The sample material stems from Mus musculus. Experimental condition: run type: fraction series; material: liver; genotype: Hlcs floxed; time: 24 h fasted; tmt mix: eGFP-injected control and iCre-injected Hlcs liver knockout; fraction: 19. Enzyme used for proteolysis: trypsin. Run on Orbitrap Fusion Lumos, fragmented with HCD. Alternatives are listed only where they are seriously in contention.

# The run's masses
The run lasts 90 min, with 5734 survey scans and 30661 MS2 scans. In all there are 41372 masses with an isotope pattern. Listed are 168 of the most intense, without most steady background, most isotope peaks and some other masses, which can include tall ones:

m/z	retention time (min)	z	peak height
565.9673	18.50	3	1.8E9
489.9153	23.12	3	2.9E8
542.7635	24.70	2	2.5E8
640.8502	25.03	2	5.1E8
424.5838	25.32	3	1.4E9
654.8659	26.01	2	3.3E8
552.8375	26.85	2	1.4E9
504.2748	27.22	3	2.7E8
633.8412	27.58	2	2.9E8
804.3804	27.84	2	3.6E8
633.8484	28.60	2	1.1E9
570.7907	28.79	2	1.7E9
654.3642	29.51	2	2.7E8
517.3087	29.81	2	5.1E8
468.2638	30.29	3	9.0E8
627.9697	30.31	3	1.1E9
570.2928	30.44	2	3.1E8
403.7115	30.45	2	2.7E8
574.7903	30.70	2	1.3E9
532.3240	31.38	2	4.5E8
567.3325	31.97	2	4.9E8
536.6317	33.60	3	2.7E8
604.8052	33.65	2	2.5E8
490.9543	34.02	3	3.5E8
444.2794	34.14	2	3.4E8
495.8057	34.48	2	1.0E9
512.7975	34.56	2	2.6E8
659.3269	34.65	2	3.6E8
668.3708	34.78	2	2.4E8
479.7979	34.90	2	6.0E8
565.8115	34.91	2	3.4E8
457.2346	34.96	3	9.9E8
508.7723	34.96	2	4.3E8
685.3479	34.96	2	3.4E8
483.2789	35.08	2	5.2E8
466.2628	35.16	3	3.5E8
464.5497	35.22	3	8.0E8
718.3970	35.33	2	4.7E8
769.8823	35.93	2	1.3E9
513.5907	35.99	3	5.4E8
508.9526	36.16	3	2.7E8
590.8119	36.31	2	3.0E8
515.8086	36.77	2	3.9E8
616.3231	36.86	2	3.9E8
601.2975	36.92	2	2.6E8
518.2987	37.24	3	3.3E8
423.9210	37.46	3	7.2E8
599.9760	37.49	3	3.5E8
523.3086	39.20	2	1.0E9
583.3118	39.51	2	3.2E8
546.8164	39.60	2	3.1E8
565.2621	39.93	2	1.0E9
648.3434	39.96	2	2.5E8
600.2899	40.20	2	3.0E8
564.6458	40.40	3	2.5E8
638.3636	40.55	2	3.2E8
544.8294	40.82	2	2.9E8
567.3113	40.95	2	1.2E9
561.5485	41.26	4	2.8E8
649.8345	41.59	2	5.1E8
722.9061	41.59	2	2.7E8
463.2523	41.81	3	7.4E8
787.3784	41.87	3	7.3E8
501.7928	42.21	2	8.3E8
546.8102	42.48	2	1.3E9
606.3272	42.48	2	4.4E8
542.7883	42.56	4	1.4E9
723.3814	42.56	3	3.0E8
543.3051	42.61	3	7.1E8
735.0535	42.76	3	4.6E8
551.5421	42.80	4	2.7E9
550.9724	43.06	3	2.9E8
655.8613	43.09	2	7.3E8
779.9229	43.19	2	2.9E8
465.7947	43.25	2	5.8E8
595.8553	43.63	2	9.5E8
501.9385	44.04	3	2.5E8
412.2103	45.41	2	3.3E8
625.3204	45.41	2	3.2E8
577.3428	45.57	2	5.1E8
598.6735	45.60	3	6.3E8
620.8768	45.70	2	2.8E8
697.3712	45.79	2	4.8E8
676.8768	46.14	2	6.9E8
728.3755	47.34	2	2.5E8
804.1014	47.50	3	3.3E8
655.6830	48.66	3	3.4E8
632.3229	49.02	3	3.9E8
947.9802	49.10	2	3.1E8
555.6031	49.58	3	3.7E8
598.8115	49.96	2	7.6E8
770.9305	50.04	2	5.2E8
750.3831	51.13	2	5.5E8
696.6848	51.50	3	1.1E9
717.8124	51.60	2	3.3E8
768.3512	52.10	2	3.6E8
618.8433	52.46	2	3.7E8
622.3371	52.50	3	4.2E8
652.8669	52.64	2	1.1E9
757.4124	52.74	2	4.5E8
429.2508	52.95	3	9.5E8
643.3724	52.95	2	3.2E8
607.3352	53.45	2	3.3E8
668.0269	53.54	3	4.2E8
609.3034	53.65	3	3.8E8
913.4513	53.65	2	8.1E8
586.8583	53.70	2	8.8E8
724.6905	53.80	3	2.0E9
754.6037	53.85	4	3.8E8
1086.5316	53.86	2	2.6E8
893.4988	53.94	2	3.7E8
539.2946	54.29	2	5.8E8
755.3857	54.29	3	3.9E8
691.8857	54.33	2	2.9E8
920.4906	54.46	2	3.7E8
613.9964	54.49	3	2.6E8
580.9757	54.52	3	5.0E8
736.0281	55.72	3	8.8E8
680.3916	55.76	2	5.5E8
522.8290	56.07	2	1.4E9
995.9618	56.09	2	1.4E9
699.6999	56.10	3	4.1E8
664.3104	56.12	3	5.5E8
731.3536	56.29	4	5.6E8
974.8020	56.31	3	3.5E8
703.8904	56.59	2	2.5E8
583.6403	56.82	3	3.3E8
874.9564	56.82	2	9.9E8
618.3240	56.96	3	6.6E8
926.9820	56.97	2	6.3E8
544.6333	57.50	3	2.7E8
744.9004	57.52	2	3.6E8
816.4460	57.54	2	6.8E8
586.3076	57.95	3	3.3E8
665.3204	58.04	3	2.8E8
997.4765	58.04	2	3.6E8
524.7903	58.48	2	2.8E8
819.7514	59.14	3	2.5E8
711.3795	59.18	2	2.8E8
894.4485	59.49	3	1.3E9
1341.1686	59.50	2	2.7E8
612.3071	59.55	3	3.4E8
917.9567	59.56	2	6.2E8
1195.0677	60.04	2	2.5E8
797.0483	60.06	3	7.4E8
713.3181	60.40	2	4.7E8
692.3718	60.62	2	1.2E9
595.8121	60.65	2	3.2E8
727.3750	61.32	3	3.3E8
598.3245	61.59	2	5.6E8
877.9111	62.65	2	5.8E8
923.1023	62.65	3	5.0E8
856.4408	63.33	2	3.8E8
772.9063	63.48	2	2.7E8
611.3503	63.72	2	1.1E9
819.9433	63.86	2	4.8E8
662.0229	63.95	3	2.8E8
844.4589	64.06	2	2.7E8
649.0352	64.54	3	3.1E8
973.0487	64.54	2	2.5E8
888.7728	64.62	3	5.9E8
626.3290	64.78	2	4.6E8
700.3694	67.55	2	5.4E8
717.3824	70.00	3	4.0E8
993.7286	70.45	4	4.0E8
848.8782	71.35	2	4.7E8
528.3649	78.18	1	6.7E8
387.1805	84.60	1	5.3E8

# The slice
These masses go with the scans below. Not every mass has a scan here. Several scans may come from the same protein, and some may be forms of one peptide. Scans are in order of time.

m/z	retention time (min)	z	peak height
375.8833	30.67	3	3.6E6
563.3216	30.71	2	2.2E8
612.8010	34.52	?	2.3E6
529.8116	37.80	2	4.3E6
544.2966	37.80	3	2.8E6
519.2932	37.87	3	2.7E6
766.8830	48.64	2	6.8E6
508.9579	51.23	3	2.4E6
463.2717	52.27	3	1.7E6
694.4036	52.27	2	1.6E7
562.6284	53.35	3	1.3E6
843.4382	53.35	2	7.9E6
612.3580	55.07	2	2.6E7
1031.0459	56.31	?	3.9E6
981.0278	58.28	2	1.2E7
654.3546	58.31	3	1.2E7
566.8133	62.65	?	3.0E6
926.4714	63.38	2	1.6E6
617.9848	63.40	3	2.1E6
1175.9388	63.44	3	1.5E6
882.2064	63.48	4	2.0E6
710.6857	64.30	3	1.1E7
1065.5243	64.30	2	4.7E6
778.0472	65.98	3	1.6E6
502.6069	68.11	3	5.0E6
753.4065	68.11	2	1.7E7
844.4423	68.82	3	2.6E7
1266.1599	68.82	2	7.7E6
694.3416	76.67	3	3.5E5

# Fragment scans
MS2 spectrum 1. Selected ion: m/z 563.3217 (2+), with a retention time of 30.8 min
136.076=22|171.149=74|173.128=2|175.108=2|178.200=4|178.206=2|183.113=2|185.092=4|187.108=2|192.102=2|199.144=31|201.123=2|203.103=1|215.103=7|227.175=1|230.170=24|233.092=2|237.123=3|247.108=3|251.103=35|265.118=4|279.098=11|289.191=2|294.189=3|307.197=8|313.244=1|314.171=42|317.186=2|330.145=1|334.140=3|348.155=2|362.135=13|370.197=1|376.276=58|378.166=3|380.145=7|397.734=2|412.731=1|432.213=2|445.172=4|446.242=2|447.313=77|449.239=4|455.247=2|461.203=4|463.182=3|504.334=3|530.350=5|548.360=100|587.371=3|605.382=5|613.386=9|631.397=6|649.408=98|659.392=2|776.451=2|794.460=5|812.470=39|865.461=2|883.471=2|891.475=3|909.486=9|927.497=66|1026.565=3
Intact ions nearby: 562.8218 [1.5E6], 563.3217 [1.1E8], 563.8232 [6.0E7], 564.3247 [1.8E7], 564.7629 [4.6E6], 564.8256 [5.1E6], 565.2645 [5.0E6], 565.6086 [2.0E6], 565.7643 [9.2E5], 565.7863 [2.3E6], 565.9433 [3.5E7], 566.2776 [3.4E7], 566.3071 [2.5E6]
Identified fragments:
376.276: y1
447.313: y2
548.360: y3
649.408: y4
812.470: y5
927.497: y6
1026.565: y7
199.144: b2
314.171: b3
530.350: y3-H2O
631.397: y4-H2O
794.460: y5-H2O
397.734: y5-H2O++
909.486: y6-H2O
455.247: y6-H2O++
171.149: a2
175.108: internal TT-CO
185.092: internal TT-H2O
187.108: internal VD-CO
203.103: internal TT
215.103: internal VD
237.123: internal YT-CO
247.108: internal YT-H2O
251.103: internal DY-CO
265.118: internal YT
279.098: internal DY
362.135: internal DYT-H2O
378.166: internal VDY
380.145: internal DYT
136.076: immonium Y
230.170: whole tag
ID: VVDYTTAK[TMT6plex]
Confidence: high, 99%
From: Ras-related protein Rab-1A (Rab1a, P62821)

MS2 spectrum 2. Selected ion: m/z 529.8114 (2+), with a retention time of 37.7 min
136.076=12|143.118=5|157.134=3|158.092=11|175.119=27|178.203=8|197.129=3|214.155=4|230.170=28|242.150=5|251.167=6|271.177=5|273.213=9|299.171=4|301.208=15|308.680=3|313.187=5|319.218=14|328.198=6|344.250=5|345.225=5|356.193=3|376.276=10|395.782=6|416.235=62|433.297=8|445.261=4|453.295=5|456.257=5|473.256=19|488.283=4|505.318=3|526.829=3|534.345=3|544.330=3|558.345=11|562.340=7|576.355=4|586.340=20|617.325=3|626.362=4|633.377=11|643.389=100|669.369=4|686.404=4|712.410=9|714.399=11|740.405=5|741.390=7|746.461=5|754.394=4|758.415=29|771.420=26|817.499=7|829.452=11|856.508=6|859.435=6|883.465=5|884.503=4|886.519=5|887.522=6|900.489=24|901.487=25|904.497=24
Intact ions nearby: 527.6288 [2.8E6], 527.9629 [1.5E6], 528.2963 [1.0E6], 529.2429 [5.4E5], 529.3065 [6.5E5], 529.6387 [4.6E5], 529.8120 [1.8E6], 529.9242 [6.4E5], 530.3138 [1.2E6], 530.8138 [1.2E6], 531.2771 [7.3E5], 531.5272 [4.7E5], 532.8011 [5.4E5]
Identified fragments:
175.119: y1
345.225: y3
643.389: y6
758.415: y7
301.208: b1
416.235: b2
473.256: b3
586.340: b4
714.399: b5
771.420: b6
884.503: b7
158.092: y1-NH3
271.177: y2-NH3
328.198: y3-NH3
456.257: y4-NH3
626.362: y6-NH3
741.390: y7-NH3
754.394: b6-NH3
273.213: a1
445.261: a3
558.345: a4
686.404: a5
856.508: a7
214.155: internal IQ-CO
242.150: internal IQ
299.171: internal GIQ
356.193: internal GIQG
230.170: whole tag
ID: [TMT6plex]-AN[Deamidated]GIQGLR
Confidence: high, 99%
From: Insulin-degrading enzyme (Ide, Q9JHR7)

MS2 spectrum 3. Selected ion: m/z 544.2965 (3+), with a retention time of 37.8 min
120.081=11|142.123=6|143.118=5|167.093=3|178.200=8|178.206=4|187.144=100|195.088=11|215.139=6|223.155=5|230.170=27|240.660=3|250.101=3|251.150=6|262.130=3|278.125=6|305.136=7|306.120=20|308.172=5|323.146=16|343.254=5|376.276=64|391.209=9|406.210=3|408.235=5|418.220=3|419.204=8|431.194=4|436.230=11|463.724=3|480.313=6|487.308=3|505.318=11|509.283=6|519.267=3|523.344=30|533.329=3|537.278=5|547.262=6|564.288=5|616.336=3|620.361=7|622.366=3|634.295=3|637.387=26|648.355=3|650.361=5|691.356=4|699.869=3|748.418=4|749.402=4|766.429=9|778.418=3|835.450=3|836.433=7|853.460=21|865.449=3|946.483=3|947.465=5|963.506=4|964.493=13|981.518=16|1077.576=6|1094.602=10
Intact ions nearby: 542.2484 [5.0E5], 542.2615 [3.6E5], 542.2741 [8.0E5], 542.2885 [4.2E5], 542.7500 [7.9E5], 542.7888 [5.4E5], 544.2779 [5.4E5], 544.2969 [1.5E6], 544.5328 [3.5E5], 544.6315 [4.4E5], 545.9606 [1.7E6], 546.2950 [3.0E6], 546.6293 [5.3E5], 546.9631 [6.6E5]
Identified fragments:
376.276: y1
505.318: y2
343.254: b1
480.313: b2
240.660: b2++
406.210: b5++
463.724: b6++
487.308: y2-H2O
230.170: whole tag
ID: [TMT6plex]-LHESDDSLEK[TMT6plex]
Confidence: high, 98%
From: Chaperone Ric-8B (Ric8b, Q80XE1)

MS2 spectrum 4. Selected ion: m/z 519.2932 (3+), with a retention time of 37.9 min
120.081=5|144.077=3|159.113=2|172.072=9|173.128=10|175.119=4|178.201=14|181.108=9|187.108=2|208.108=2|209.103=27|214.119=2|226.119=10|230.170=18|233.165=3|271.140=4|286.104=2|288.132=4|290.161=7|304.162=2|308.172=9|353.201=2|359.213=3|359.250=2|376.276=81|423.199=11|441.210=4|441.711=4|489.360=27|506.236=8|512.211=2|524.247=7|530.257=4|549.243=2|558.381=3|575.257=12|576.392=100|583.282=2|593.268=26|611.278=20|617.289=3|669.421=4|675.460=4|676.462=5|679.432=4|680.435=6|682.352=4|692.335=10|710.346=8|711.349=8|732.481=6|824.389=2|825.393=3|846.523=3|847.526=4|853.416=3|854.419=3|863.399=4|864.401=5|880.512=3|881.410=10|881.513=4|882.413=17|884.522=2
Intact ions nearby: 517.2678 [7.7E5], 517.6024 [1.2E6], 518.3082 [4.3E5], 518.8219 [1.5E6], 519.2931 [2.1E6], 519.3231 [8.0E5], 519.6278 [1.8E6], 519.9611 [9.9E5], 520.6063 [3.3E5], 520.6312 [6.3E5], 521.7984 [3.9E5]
Identified fragments:
376.276: y1
489.360: y2
576.392: y3
675.460: y4
732.481: y5
846.523: y6
209.103: b2
308.172: b3
423.199: b4
524.247: b5
611.278: b6
710.346: b7
824.389: b8
881.410: b9
441.210: b9++
359.250: y1-NH3
558.381: y3-H2O
290.161: b3-H2O
506.236: b5-H2O
593.268: b6-H2O
692.335: b7-H2O
863.399: b9-H2O
181.108: a2
583.282: a6
682.352: a7
853.416: a9
144.077: internal NG-CO
159.113: internal SV-CO
172.072: internal NG
187.108: internal SV
214.119: internal VN
271.140: internal VNG
230.170: whole tag
441.711: b9++ 13C
ID: HAVDTSVNGVSIK[TMT6plex]
Confidence: high, 99%
From: Inter-alpha-trypsin inhibitor heavy chain H1 (Itih1, Q61702)

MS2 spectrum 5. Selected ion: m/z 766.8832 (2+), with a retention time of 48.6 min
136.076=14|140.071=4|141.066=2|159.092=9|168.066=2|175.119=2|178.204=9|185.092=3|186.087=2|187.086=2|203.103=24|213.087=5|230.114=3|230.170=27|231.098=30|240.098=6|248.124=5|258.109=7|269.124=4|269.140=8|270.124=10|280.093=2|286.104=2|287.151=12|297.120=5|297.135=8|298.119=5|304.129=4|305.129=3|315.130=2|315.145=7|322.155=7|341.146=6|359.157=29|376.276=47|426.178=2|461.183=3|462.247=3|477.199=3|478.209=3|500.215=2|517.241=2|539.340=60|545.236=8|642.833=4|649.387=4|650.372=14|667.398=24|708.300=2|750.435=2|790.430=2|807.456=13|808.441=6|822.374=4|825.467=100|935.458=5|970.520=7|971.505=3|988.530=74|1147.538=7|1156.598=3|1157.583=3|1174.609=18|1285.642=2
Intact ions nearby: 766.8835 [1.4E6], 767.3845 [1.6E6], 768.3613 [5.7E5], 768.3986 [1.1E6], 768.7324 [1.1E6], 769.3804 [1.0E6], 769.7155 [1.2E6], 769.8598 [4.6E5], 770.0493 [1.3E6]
Identified fragments:
376.276: y1
539.340: y2
667.398: y3
825.467: y5
988.530: y6
1174.609: y7
231.098: b2
359.157: b3
545.236: b4
708.300: b5
649.387: y3-H2O
650.372: y3-NH3
750.435: y4-H2O
807.456: y5-H2O
808.441: y5-NH3
970.520: y6-H2O
971.505: y6-NH3
1156.598: y7-H2O
1157.583: y7-NH3
1285.642: y8-NH3
642.833: y8-H2O++
213.087: b2-H2O
341.146: b3-H2O
203.103: a2
517.241: a4
230.114: internal TQ
240.098: internal EQ-H2O
258.109: internal EQ
287.151: internal QW-CO
315.145: internal QW
478.209: internal QWY
136.076: immonium Y
159.092: immonium W
230.170: whole tag
ID: TEQWYGTQYK[TMT6plex]
Confidence: high, 99%
From: Insulin-degrading enzyme (Ide, Q9JHR7)

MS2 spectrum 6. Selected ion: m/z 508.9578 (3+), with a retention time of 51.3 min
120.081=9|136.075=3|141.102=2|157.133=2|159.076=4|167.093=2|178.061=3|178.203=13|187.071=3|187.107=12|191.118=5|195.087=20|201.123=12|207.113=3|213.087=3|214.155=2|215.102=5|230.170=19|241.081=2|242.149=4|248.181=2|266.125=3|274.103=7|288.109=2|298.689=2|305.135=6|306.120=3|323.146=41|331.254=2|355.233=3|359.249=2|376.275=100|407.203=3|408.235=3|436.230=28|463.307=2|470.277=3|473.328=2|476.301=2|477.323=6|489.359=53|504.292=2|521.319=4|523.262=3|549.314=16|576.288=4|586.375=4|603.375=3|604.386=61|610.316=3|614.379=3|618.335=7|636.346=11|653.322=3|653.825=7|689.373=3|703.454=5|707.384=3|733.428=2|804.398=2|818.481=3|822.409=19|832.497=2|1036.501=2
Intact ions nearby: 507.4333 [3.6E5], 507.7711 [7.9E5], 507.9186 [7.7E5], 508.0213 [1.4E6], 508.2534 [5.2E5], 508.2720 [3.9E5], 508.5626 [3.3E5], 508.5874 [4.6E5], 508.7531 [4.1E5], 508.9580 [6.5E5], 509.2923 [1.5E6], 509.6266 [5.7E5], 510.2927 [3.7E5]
Identified fragments:
376.275: y1
489.359: y2
604.386: y3
703.454: y4
818.481: y5
195.087: b2
323.146: b3
436.230: b4
549.314: b5
636.346: b6
707.384: b7
822.409: b8
1036.501: b10
359.249: y1-NH3
586.375: y3-H2O
305.135: b3-H2O
306.120: b3-NH3
618.335: b6-H2O
689.373: b7-H2O
804.398: b8-H2O
167.093: a2
408.235: a4
521.319: a5
159.076: internal SA
187.071: internal AD
187.107: internal DV-CO
201.123: internal LS
214.155: internal QL-CO
215.102: internal DV
242.149: internal QL
266.125: internal HQ
274.103: internal SAD
355.233: internal QLL
230.170: whole tag
ID: GHQLLSADVDIK[TMT6plex]
Confidence: high, 99%
From: Vesicle-fusing ATPase (Nsf, P46460)

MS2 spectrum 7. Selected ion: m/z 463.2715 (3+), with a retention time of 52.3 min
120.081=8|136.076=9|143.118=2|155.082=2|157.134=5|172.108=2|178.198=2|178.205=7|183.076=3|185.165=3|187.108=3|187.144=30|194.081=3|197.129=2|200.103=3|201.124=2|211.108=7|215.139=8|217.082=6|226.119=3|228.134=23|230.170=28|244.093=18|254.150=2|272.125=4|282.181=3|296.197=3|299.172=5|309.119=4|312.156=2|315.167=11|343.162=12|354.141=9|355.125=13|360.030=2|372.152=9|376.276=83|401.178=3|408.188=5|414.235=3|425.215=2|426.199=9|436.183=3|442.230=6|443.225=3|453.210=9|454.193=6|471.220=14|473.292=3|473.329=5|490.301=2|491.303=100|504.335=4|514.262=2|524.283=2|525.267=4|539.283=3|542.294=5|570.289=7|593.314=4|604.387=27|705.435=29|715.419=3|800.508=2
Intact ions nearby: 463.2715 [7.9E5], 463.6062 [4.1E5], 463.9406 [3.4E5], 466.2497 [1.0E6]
Identified fragments:
376.276: y1
491.303: y2
604.387: y3
705.435: y4
228.134: b2
299.172: b3
471.220: b5
570.289: b6
473.292: y2-H2O
800.508: y5-H2O
211.108: b2-NH3
453.210: b5-H2O
454.193: b5-NH3
443.225: a5
542.294: a6
172.108: internal QA-CO
187.144: internal IT-CO
197.129: internal IT-H2O
200.103: internal QA
215.139: internal IT
244.093: internal AGD
272.125: internal GDV
343.162: internal AGDV
372.152: internal QAGD
230.170: whole tag
ID: VQAGDVITIDK[TMT6plex]
Confidence: high, 99%
From: RuvB-like 2 (Ruvbl2, Q9WTM5)

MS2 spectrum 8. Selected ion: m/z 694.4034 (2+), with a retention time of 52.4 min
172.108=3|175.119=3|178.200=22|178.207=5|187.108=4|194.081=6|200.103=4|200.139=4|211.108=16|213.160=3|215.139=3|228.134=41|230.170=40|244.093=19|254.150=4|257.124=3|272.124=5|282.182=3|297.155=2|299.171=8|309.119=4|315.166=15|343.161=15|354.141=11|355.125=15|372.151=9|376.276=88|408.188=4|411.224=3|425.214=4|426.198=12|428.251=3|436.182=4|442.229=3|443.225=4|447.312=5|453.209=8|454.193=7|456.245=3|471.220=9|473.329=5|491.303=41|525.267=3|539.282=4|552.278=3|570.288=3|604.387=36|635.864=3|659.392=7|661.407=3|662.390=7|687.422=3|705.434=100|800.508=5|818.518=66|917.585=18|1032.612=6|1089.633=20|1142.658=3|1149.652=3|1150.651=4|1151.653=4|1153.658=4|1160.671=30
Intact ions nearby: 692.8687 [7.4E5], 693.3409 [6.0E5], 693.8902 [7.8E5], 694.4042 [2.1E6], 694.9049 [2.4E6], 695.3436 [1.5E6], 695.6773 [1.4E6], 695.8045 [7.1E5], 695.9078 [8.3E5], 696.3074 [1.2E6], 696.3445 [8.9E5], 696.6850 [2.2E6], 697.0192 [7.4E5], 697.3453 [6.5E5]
Same neutral mass as scan 7, at another charge and at about the same time. Recurring here: that scan's b2, b3, b5, b6, y1, y2, y3 and y4.
Identified fragments:
376.276: y1
491.303: y2
604.387: y3
705.434: y4
818.518: y5
917.585: y6
1032.612: y7
1089.633: y8
1160.671: y9
228.134: b2
299.171: b3
471.220: b5
570.288: b6
687.422: y4-H2O
800.508: y5-H2O
1142.658: y9-H2O
635.864: y10-H2O++
211.108: b2-NH3
453.209: b5-H2O
454.193: b5-NH3
552.278: b6-H2O
200.139: a2
443.225: a5
172.108: internal QA-CO
200.103: internal QA
213.160: internal VI
215.139: internal IT
244.093: internal AGD
257.124: internal QAG
272.124: internal GDV
343.161: internal AGDV
372.151: internal QAGD
230.170: whole tag
ID: VQAGDVITIDK[TMT6plex]
Confidence: high, 99%
From: RuvB-like 2 (Ruvbl2, Q9WTM5)

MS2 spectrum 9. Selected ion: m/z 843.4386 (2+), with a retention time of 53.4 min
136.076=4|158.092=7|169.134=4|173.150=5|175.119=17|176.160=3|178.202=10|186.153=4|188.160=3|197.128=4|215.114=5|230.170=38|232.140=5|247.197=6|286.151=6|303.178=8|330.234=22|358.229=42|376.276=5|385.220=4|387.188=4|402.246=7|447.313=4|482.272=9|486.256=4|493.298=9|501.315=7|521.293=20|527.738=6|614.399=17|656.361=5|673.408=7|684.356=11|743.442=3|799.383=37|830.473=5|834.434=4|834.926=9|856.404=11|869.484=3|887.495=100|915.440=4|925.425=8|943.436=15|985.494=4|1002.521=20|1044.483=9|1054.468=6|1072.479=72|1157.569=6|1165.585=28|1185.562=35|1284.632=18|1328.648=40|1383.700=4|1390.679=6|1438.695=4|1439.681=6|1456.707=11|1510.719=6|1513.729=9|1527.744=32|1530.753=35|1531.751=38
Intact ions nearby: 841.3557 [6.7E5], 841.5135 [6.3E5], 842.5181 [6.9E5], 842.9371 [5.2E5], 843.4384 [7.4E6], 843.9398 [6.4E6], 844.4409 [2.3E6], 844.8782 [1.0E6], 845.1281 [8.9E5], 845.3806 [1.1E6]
Identified fragments:
175.119: y1
232.140: y2
303.178: y3
402.246: y4
501.315: y5
614.399: y6
743.442: y7
830.473: y8
887.495: y9
1002.521: y10
1165.585: y11
1328.648: y12
358.229: b1
521.293: b2
684.356: b3
799.383: b4
856.404: b5
943.436: b6
1072.479: b7
1185.562: b8
1284.632: b9
1383.700: b10
158.092: y1-NH3
215.114: y2-NH3
286.151: y3-NH3
385.220: y4-NH3
869.484: y9-H2O
985.494: y10-NH3
925.425: b6-H2O
1054.468: b7-H2O
330.234: a1
493.298: a2
656.361: a3
915.440: a6
1044.483: a7
1157.569: a8
834.434: precursor-H2O++
834.926: precursor-NH3++
387.188: internal GSEI
136.076: immonium Y
230.170: whole tag
ID: [TMT6plex]-QYYDGSEIVVAGR
Confidence: high, 99%
From: Inter-alpha-trypsin inhibitor heavy chain H1 (Itih1, Q61702)

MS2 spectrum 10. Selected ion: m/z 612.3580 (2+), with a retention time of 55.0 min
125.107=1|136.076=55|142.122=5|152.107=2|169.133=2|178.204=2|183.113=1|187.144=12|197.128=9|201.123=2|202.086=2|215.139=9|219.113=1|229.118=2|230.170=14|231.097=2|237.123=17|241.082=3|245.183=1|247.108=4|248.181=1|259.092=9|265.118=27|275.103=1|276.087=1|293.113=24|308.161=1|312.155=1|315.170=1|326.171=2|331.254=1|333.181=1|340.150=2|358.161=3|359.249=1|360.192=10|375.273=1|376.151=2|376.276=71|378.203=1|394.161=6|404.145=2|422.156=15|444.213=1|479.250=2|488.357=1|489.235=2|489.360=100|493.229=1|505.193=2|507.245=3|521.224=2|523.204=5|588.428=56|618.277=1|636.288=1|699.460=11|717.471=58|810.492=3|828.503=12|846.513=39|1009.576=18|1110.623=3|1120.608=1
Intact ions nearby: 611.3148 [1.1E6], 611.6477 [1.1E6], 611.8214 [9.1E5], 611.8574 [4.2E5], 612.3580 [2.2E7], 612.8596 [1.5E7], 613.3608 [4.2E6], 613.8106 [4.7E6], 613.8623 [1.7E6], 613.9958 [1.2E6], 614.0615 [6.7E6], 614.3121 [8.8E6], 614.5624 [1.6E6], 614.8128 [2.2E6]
Identified fragments:
376.276: y1
489.360: y2
588.428: y3
717.471: y4
846.513: y5
1009.576: y6
1110.623: y7
215.139: b2
378.203: b3
507.245: b4
636.288: b5
359.249: y1-NH3
699.460: y4-H2O
828.503: y5-H2O
197.128: b2-H2O
360.192: b3-H2O
489.235: b4-H2O
618.277: b5-H2O
187.144: a2
479.250: a4
201.123: internal EV-CO
229.118: internal EV
231.097: internal EE-CO
237.123: internal TY-CO
241.082: internal EE-H2O
247.108: internal TY-H2O
259.092: internal EE
265.118: internal TY
275.103: internal YE-H2O
293.113: internal YE
340.150: internal EEV-H2O
358.161: internal EEV
376.151: internal TYE-H2O
394.161: internal TYE
404.145: internal YEE-H2O
422.156: internal YEE
521.224: internal YEEV
523.204: internal TYEE
136.076: immonium Y
230.170: whole tag
ID: LTYEEVLK[TMT6plex]
Confidence: high, 99%
From: Inter-alpha-trypsin inhibitor heavy chain H1 (Itih1, Q61702)

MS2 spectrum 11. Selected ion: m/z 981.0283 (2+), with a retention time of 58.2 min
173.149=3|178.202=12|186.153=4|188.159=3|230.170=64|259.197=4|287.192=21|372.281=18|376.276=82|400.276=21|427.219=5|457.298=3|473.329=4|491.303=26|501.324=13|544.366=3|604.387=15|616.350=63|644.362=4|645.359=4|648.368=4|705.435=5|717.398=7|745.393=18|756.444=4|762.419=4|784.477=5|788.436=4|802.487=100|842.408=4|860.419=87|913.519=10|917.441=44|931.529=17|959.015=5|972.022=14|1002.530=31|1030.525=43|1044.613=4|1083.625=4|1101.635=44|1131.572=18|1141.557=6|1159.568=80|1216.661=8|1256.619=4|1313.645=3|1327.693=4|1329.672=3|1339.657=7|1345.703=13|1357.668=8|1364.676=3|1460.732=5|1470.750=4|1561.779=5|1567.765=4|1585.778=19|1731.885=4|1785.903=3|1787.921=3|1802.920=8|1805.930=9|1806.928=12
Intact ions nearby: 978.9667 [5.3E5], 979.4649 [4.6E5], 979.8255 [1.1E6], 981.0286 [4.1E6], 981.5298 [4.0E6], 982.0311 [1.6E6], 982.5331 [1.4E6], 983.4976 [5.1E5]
Identified fragments:
376.276: y1
491.303: y2
604.387: y3
705.435: y4
802.487: y5
931.529: y6
1044.613: y7
1101.635: y8
1216.661: y9
1345.703: y10
1460.732: y11
1561.779: y12
287.192: b1
400.276: b2
501.324: b3
616.350: b4
745.393: b5
860.419: b6
917.441: b7
1030.525: b8
1159.568: b9
1256.619: b10
1357.668: b11
1470.750: b12
1585.778: b13
784.477: y5-H2O
913.519: y6-H2O
1083.625: y8-H2O
1327.693: y10-H2O
842.408: b6-H2O
1141.557: b9-H2O
1339.657: b11-H2O
1567.765: b13-H2O
259.197: a1
372.281: a2
473.329: a3
717.398: a5
1002.530: a8
1131.572: a9
1329.672: a11
972.022: precursor-H2O++
427.219: internal PTID
230.170: whole tag
ID: [TMT6plex]-GLTDEDGLEPTIDK[TMT6plex]
Confidence: high, 99%
From: Inter-alpha-trypsin inhibitor heavy chain H1 (Itih1, Q61702)

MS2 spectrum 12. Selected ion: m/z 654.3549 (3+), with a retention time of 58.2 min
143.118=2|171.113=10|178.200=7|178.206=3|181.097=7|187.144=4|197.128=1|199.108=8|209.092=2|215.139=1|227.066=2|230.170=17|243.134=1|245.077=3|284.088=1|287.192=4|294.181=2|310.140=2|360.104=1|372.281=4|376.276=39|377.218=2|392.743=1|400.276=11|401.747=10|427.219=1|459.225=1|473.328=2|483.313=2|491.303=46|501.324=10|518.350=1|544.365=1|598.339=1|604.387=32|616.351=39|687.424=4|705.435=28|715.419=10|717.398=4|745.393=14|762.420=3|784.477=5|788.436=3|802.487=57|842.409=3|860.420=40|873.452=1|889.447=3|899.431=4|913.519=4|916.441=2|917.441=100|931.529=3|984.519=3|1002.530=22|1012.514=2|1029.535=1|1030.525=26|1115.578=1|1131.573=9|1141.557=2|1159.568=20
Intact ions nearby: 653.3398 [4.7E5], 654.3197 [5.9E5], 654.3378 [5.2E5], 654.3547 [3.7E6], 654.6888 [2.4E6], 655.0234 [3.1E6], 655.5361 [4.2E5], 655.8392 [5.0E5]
The same neutral mass as scan 11, in a different charge state and at about the same time. The peaks in common include that scan's b8, b9, y1, y2, y3, y4, y5 and y6.
Identified fragments:
376.276: y1
491.303: y2
604.387: y3
705.435: y4
802.487: y5
401.747: y5++
931.529: y6
287.192: b1
400.276: b2
501.324: b3
616.351: b4
745.393: b5
860.420: b6
917.441: b7
1030.525: b8
1159.568: b9
294.181: y3-NH3++
687.424: y4-H2O
784.477: y5-H2O
392.743: y5-H2O++
913.519: y6-H2O
483.313: b3-H2O
598.339: b4-H2O
842.409: b6-H2O
899.431: b7-H2O
1012.514: b8-H2O
1141.557: b9-H2O
372.281: a2
473.328: a3
717.398: a5
889.447: a7
1002.530: a8
1131.573: a9
143.118: internal GL-CO
171.113: internal GL
181.097: internal PT-H2O
187.144: internal LT-CO
197.128: internal LT-H2O
199.108: internal PT
215.139: internal LT
227.066: internal DE-H2O
243.134: internal LE
245.077: internal DE
360.104: internal DED
427.219: internal PTID
230.170: whole tag
ID: [TMT6plex]-GLTDEDGLEPTIDK[TMT6plex]
Confidence: high, 99%
From: Inter-alpha-trypsin inhibitor heavy chain H1 (Itih1, Q61702)

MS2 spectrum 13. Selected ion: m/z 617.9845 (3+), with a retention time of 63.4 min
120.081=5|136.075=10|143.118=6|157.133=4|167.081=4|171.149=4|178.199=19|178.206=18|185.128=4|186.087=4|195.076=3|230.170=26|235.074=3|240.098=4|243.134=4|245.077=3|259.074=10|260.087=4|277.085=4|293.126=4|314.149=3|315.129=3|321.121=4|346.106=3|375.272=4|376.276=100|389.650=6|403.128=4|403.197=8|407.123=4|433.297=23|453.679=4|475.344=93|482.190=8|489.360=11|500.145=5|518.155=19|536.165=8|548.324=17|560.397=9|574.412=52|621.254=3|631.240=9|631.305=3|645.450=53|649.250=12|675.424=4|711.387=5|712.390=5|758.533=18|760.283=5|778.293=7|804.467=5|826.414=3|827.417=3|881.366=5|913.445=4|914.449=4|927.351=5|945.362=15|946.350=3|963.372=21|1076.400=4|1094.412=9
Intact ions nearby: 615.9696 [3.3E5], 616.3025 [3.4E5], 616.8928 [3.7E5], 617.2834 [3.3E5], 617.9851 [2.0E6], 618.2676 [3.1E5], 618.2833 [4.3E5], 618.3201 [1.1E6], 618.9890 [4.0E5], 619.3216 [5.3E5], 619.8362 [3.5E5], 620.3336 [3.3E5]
Identified fragments:
376.276: y1
475.344: y2
574.412: y3
645.450: y4
758.533: y5
277.085: b2
536.165: b5
649.250: b6
778.293: b7
963.372: b9
1094.412: b10
259.074: b2-H2O
346.106: b3-H2O
403.128: b4-H2O
518.155: b5-H2O
631.240: b6-H2O
760.283: b7-H2O
945.362: b9-H2O
946.350: b9-NH3
1076.400: b10-H2O
621.254: a6
157.133: internal LA-CO
185.128: internal LA
186.087: internal QG
235.074: internal M[Oxidation]S
243.134: internal LE
260.087: internal SGD
315.129: internal EQG
407.123: internal M[Oxidation]SGD
230.170: whole tag
ID: EM[Oxidation]SGDLEQGMLAVVK[TMT6plex]
Confidence: high, 99%
From: Annexin A11 (Anxa11, P97384)

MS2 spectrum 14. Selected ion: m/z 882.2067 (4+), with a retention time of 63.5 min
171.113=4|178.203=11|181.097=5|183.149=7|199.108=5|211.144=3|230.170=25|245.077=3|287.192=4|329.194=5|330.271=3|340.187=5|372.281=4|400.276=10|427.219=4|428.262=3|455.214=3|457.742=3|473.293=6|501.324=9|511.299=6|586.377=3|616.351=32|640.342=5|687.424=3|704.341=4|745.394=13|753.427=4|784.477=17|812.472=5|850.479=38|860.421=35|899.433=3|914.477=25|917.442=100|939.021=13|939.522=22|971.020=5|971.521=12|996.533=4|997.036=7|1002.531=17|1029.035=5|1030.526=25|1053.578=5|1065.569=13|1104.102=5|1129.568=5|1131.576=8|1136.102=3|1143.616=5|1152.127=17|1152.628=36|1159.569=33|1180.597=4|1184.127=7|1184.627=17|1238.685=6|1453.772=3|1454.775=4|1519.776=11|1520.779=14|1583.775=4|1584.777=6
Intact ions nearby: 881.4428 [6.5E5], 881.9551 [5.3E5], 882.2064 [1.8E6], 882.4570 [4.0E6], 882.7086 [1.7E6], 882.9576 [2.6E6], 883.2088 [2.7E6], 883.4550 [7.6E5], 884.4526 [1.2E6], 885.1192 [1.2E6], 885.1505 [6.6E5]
Relative to scan 12, this peptide measures about 1564.75 Da heavier. Shared peaks include scan 12's b2, b3, b4, b5, b6, b7, b8 and b9. Shifted by that mass, divided by the ion's charge: scan 12's y5++ to 1184.127 (y19++ here).
Identified fragments:
329.194: y3
428.262: y4
704.341: y6
914.477: y8
457.742: y8++
1129.568: y10
1583.775: y14
971.020: y15++
1184.127: y19++
287.192: b1
400.276: b2
501.324: b3
616.351: b4
745.394: b5
860.421: b6
917.442: b7
1030.526: b8
1159.569: b9
511.299: y5-CH4SO
640.342: y6-CH4SO
753.427: y7-CH4SO
850.479: y8-CH4SO
1065.569: y10-CH4SO
1180.597: y11-CH4SO
1519.776: y14-CH4SO
939.021: y15-CH4SO++
1152.127: y19-CH4SO++
899.433: b7-H2O
372.281: a2
1002.531: a8
1131.576: a9
171.113: internal GL
181.097: internal PT-H2O
183.149: internal PL-CO
199.108: internal PT
211.144: internal PL
245.077: internal DE
340.187: internal LEP
427.219: internal PTID
455.214: internal PLED
473.293: internal DK[TMT6plex]
586.377: internal IDK[TMT6plex]
687.424: internal TIDK[TMT6plex]
784.477: internal PTIDK[TMT6plex]
230.170: whole tag
939.522: y15-CH4SO++ 13C
971.521: y15++ 13C
1152.628: y19-CH4SO++ 13C
1184.627: y19++ 13C
1520.779: y14-CH4SO 13C
1584.777: y14 13C
ID: [TMT6plex]-GLTDEDGLEPTIDK[TMT6plex]PLEDSQPLEM[Oxidation]VGPR
Confidence: high, 99%
From: Inter-alpha-trypsin inhibitor heavy chain H1 (Itih1, Q61702)

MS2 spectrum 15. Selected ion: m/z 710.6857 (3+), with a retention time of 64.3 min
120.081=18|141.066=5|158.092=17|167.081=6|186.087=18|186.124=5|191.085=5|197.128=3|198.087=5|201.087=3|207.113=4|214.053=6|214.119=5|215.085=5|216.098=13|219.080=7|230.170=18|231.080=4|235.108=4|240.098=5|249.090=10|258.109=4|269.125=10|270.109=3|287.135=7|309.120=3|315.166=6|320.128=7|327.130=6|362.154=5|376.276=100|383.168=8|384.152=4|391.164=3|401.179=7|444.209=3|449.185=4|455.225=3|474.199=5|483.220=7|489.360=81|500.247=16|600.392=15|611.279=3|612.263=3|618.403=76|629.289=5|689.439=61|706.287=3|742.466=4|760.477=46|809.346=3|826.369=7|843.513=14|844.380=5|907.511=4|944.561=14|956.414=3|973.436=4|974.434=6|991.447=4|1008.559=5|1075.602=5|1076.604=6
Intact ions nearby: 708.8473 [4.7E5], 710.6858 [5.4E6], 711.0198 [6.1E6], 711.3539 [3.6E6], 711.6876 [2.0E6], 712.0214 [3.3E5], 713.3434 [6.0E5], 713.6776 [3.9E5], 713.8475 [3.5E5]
Identified fragments:
376.276: y1
489.360: y2
618.403: y3
689.439: y4
760.477: y5
907.511: y6
1008.559: y7
186.087: b2
287.135: b3
401.179: b4
500.247: b5
629.289: b6
844.380: b8
991.447: b9
600.392: y3-H2O
742.466: y5-H2O
843.513: y6-CH4SO
944.561: y7-CH4SO
1075.602: y8-CH4SO
269.125: b3-H2O
270.109: b3-NH3
383.168: b4-H2O
384.152: b4-NH3
483.220: b5-NH3
611.279: b6-H2O
612.263: b6-NH3
826.369: b8-H2O
973.436: b9-H2O
158.092: a2
186.124: internal NV-CO
191.085: internal M[Oxidation]A-CO
198.087: internal TN-H2O
201.087: internal AE
207.113: internal SF-CO
214.119: internal NV
216.098: internal TN
219.080: internal M[Oxidation]A
231.080: internal TM[Oxidation]-H2O
235.108: internal SF
240.098: internal EQ-H2O
249.090: internal TM[Oxidation]
258.109: internal EQ
315.166: internal TNV
320.128: internal TM[Oxidation]A
391.164: internal TM[Oxidation]AA
444.209: internal TNVE
120.081: immonium F
230.170: whole tag
1076.604: y8-CH4SO 13C
ID: NATNVEQSFMTM[Oxidation]AAEIK[TMT6plex]
Confidence: high, 98%
From: Ras-related protein Rab-1A (Rab1a, P62821)

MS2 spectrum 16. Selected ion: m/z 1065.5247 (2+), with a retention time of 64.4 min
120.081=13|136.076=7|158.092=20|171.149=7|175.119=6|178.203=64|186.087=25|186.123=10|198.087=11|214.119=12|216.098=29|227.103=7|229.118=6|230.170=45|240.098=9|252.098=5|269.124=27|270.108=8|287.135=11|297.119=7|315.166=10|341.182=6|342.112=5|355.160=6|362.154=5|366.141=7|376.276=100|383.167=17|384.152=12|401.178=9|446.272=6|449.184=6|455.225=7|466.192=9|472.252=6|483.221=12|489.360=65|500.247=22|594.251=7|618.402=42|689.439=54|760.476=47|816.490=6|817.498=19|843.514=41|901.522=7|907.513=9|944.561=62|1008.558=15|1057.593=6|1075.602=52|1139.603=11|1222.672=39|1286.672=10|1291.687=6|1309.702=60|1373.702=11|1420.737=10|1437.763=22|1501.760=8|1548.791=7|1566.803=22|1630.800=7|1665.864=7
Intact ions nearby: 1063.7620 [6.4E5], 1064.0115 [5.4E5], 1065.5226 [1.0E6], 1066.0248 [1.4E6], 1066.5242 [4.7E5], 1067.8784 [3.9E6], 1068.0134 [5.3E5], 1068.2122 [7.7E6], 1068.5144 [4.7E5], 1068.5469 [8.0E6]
Same neutral mass as scan 15, in a different charge state and at about the same time. The peaks in common include that scan's b5, y1, y2, y3, y4, y5, y6 and y7.
Identified fragments:
376.276: y1
489.360: y2
618.402: y3
689.439: y4
760.476: y5
907.513: y6
1008.558: y7
1139.603: y8
1286.672: y9
1373.702: y10
1501.760: y11
1630.800: y12
186.087: b2
287.135: b3
401.178: b4
500.247: b5
843.514: y6-CH4SO
944.561: y7-CH4SO
1075.602: y8-CH4SO
1222.672: y9-CH4SO
1309.702: y10-CH4SO
1437.763: y11-CH4SO
1566.803: y12-CH4SO
1665.864: y13-CH4SO
269.124: b3-H2O
270.108: b3-NH3
383.167: b4-H2O
384.152: b4-NH3
483.221: b5-NH3
158.092: a2
472.252: a5
186.123: internal NV-CO
198.087: internal TN-H2O
214.119: internal NV
216.098: internal TN
229.118: internal VE
315.166: internal TNV
120.081: immonium F
230.170: whole tag
ID: NATNVEQSFMTM[Oxidation]AAEIK[TMT6plex]
Confidence: high, 99%
From: Ras-related protein Rab-1A (Rab1a, P62821)

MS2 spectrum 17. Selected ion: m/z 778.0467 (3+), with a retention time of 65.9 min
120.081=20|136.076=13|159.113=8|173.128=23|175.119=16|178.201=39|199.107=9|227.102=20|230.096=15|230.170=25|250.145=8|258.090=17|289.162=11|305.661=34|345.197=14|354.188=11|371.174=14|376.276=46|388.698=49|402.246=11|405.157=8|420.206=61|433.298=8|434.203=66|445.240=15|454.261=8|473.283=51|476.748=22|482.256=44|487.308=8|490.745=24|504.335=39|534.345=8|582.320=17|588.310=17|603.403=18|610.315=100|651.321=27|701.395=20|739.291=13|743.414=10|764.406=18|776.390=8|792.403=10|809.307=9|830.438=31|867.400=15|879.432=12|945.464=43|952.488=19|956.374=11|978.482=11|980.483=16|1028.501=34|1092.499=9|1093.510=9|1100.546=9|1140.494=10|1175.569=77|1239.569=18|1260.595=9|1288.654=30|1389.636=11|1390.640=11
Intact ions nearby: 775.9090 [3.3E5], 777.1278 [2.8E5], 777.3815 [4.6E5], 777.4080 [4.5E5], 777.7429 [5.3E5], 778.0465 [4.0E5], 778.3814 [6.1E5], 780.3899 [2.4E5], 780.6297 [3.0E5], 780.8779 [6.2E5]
Identified fragments:
175.119: y1
289.162: y3
402.246: y4
473.283: y5
588.310: y6
701.395: y7
830.438: y8
945.464: y9
1092.499: y10
1239.569: y11
345.197: b1
482.256: b2
610.315: b3
305.661: b3++
354.188: b4++
867.400: b5
434.203: b5++
980.483: b6
490.745: b6++
1028.501: y10-CH4SO
1175.569: y11-CH4SO
1288.654: y12-CH4SO
454.261: a2
582.320: a3
952.488: a6
230.096: internal PC[Carbamidomethyl]-CO
258.090: internal PC[Carbamidomethyl]
371.174: internal PC[Carbamidomethyl]I
120.081: immonium F
230.170: whole tag
1093.510: y10 13C
ID: [TMT6plex]-DHQPC[Carbamidomethyl]IIFM[Oxidation]DEIDAIGGR
Confidence: high, 99%
From: 26S proteasome regulatory subunit 10B (Psmc6, P62334)

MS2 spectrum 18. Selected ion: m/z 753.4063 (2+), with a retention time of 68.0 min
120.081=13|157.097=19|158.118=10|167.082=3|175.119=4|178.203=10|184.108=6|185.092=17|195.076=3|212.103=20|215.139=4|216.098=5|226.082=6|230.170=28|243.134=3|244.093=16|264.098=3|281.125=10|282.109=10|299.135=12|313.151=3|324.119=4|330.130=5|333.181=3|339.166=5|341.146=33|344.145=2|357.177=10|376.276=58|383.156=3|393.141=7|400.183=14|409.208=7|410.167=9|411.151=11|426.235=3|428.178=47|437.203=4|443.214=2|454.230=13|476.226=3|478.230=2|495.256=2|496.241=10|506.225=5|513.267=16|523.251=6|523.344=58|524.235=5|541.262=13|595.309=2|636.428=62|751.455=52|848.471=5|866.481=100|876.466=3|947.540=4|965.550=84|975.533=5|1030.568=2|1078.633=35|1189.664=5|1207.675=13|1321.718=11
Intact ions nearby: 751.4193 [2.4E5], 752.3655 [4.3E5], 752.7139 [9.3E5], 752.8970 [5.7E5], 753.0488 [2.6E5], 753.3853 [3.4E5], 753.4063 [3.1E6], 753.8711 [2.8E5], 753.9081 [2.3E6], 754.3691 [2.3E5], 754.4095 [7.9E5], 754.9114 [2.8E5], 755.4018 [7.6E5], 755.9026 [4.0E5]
Identified fragments:
376.276: y1
523.344: y2
636.428: y3
751.455: y4
866.481: y5
965.550: y6
1078.633: y7
1207.675: y8
1321.718: y9
185.092: b2
299.135: b3
428.178: b4
541.262: b5
848.471: y5-H2O
947.540: y6-H2O
1189.664: y8-H2O
167.082: b2-H2O
281.125: b3-H2O
282.109: b3-NH3
410.167: b4-H2O
411.151: b4-NH3
523.251: b5-H2O
524.235: b5-NH3
157.097: a2
400.183: a4
513.267: a5
184.108: internal PN-CO
212.103: internal PN
215.139: internal EL-CO
216.098: internal NE-CO
226.082: internal NE-H2O
243.134: internal EL
244.093: internal NE
330.130: internal VDD
339.166: internal NEL-H2O
341.146: internal PNE
344.145: internal DDL
357.177: internal NEL
443.214: internal LVDD
454.230: internal PNEL
120.081: immonium F
230.170: whole tag
ID: SPNELVDDLFK[TMT6plex]
Confidence: high, 99%
From: NSFL1 cofactor p47 (Nsfl1c, Q9CZ44)

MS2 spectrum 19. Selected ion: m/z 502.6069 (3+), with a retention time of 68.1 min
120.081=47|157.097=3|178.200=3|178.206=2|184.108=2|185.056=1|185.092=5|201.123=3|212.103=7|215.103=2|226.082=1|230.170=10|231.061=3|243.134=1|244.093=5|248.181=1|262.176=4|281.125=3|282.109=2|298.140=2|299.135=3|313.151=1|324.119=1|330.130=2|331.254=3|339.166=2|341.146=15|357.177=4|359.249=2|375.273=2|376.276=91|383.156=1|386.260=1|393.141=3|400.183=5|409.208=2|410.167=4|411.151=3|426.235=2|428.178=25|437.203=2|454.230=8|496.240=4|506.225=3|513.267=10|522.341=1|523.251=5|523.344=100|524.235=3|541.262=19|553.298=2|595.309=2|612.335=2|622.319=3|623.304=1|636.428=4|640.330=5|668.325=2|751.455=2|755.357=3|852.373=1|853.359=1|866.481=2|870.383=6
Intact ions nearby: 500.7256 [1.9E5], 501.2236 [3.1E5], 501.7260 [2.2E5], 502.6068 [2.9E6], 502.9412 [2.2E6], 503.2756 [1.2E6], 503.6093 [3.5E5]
Same neutral mass as scan 18, in a different charge state and at about the same time. The peaks in common include that scan's b3, b4, b5, y1, y2, y3, y4 and y5.
Identified fragments:
376.276: y1
523.344: y2
262.176: y2++
636.428: y3
751.455: y4
866.481: y5
185.092: b2
299.135: b3
428.178: b4
541.262: b5
640.330: b6
755.357: b7
870.383: b8
359.249: y1-NH3
281.125: b3-H2O
282.109: b3-NH3
410.167: b4-H2O
411.151: b4-NH3
523.251: b5-H2O
524.235: b5-NH3
622.319: b6-H2O
623.304: b6-NH3
852.373: b8-H2O
853.359: b8-NH3
157.097: a2
400.183: a4
513.267: a5
612.335: a6
184.108: internal PN-CO
212.103: internal PN
215.103: internal VD
226.082: internal NE-H2O
231.061: internal DD
243.134: internal EL
244.093: internal NE
330.130: internal VDD
339.166: internal NEL-H2O
341.146: internal PNE
357.177: internal NEL
454.230: internal PNEL
553.298: internal PNELV
668.325: internal PNELVD
120.081: immonium F
230.170: whole tag
ID: SPNELVDDLFK[TMT6plex]
Confidence: high, 99%
From: NSFL1 cofactor p47 (Nsfl1c, Q9CZ44)

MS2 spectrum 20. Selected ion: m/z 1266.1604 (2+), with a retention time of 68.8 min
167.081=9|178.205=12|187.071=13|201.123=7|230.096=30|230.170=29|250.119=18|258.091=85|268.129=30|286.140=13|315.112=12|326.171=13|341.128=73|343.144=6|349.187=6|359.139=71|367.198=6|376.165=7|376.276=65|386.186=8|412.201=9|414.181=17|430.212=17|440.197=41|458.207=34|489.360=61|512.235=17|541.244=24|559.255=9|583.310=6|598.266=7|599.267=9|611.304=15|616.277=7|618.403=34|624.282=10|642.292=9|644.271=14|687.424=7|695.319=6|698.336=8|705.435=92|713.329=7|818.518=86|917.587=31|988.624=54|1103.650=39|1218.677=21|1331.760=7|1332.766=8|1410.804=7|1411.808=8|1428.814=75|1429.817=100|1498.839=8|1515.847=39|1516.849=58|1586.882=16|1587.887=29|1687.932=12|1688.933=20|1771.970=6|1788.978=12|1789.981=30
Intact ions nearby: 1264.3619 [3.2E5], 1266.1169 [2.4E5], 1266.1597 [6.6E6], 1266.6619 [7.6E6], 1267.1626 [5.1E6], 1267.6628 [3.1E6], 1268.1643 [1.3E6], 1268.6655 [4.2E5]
Identified fragments:
376.276: y1
489.360: y2
618.403: y3
705.435: y4
818.518: y5
917.587: y6
988.624: y7
1103.650: y8
1218.677: y9
1331.760: y10
1428.814: y11
1515.847: y12
1586.882: y13
1687.932: y14
1788.978: y15
187.071: b2
286.140: b3
644.271: b6
687.424: y4-H2O
1410.804: y11-H2O
268.129: b3-H2O
616.277: a6
201.123: internal TV
230.096: internal PC[Carbamidomethyl]-CO
258.091: internal PC[Carbamidomethyl]
326.171: internal EVP
341.128: internal PC[Carbamidomethyl]T-H2O
359.139: internal PC[Carbamidomethyl]T
458.207: internal VPC[Carbamidomethyl]T
512.235: internal PLDDA
559.255: internal PC[Carbamidomethyl]TVT
611.304: internal PLDDAV
230.170: whole tag
1332.766: y10 13C
1411.808: y11-H2O 13C
1429.817: y11 13C
1516.849: y12 13C
1587.887: y13 13C
1688.933: y14 13C
ID: GEVPC[Carbamidomethyl]TVTTASPLDDAVLSELK[TMT6plex]
Confidence: high, 99%
From: ATP synthase peripheral stalk subunit OSCP, mitochondrial (Atp5po, Q9DB20)

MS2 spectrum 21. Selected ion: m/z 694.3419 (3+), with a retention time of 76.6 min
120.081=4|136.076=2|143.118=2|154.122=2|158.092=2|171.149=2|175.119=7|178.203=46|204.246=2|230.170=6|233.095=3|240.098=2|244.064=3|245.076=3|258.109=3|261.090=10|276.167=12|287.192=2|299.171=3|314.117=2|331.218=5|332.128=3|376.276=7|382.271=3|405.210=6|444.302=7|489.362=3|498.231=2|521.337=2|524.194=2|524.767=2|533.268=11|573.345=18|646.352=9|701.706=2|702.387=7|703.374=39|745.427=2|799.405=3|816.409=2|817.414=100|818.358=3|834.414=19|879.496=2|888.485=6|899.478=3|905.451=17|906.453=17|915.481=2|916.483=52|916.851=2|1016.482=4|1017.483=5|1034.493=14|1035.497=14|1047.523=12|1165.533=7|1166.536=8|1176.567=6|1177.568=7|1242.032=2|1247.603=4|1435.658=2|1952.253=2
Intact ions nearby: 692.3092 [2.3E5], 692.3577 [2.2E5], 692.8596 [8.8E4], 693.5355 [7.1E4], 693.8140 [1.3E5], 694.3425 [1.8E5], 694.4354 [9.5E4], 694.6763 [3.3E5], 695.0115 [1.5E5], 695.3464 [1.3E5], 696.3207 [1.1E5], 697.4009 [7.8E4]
Identified fragments:
175.119: y1
276.167: y2
405.210: y3
533.268: y4
646.352: y5
703.374: y6
834.414: y7
905.451: y8
1034.493: y9
1165.533: y10
331.218: b1
444.302: b2
573.345: b3
702.387: b4
817.414: b5
916.483: b6
1047.523: b7
1176.567: b8
1247.603: b9
1435.658: b11
158.092: y1-NH3
816.409: y7-H2O
1016.482: y9-H2O
799.405: b5-H2O
888.485: a6
233.095: internal ME-CO
240.098: internal QE-H2O
245.076: internal ED
258.109: internal QE
261.090: internal ME
299.171: internal GIQ
314.117: internal MEA-H2O
332.128: internal MEA
230.170: whole tag
906.453: y8 13C
1035.497: y9 13C
1166.536: y10 13C
1177.568: b8 13C
ID: [TMT6plex]-TLEEDVMEAMGIQETR
Confidence: high, 99%
From: Large ribosomal subunit protein uL24m (Mrpl24, Q9CQ06)

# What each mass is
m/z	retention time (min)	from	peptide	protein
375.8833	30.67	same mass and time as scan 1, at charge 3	VVDYTTAK[TMT6plex]	Rab1a
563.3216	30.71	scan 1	VVDYTTAK[TMT6plex]	Rab1a
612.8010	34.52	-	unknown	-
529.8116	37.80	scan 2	[TMT6plex]-AN[Deamidated]GIQGLR	Ide
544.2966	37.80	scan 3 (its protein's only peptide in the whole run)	[TMT6plex]-LHESDDSLEK[TMT6plex]	Ric8b (rests on one peptide)
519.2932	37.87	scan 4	HAVDTSVNGVSIK[TMT6plex]	Itih1
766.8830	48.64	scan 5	TEQWYGTQYK[TMT6plex]	Ide
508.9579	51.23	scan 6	GHQLLSADVDIK[TMT6plex]	Nsf
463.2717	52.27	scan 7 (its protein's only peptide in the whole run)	VQAGDVITIDK[TMT6plex]	Ruvbl2 (rests on one peptide)
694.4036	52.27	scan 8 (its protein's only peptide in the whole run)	VQAGDVITIDK[TMT6plex]	Ruvbl2 (rests on one peptide)
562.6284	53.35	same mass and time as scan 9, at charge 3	[TMT6plex]-QYYDGSEIVVAGR	Itih1
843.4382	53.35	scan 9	[TMT6plex]-QYYDGSEIVVAGR	Itih1
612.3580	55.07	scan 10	LTYEEVLK[TMT6plex]	Itih1
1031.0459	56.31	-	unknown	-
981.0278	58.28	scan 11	[TMT6plex]-GLTDEDGLEPTIDK[TMT6plex]	Itih1
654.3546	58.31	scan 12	[TMT6plex]-GLTDEDGLEPTIDK[TMT6plex]	Itih1
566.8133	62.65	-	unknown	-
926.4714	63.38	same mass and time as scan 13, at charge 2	EM[Oxidation]SGDLEQGMLAVVK[TMT6plex]	Anxa11
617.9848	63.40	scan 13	EM[Oxidation]SGDLEQGMLAVVK[TMT6plex]	Anxa11
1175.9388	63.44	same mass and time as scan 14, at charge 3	[TMT6plex]-GLTDEDGLEPTIDK[TMT6plex]PLEDSQPLEM[Oxidation]VGPR	Itih1
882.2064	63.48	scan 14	[TMT6plex]-GLTDEDGLEPTIDK[TMT6plex]PLEDSQPLEM[Oxidation]VGPR	Itih1
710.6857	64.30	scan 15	NATNVEQSFMTM[Oxidation]AAEIK[TMT6plex]	Rab1a
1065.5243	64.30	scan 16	NATNVEQSFMTM[Oxidation]AAEIK[TMT6plex]	Rab1a
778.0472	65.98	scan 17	[TMT6plex]-DHQPC[Carbamidomethyl]IIFM[Oxidation]DEIDAIGGR	Psmc6
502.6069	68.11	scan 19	SPNELVDDLFK[TMT6plex]	Nsfl1c
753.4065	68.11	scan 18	SPNELVDDLFK[TMT6plex]	Nsfl1c
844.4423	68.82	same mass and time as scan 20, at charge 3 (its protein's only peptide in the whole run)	GEVPC[Carbamidomethyl]TVTTASPLDDAVLSELK[TMT6plex]	Atp5po (rests on one peptide)
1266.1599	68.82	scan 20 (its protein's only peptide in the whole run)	GEVPC[Carbamidomethyl]TVTTASPLDDAVLSELK[TMT6plex]	Atp5po (rests on one peptide)
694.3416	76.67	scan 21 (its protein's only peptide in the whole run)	[TMT6plex]-TLEEDVMEAMGIQETR	Mrpl24 (rests on one peptide)

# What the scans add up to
- Scans 1, 15 and 16: 2 peptides of Ras-related protein Rab-1A (Rab1a, P62821). These scans cover residues 133-140 and 157-173 of its 205 residues.
- Scans 2 and 5: 2 peptides of Insulin-degrading enzyme (Ide, Q9JHR7). These scans cover residues 492-501 and 840-847 of its 1019 residues.
- Scans 4, 9, 10, 11, 12 and 14: 5 peptides of Inter-alpha-trypsin inhibitor heavy chain H1 (Itih1, Q61702). These scans cover residues 39-51, 159-166, 499-511 and 610-637 of its 907 residues.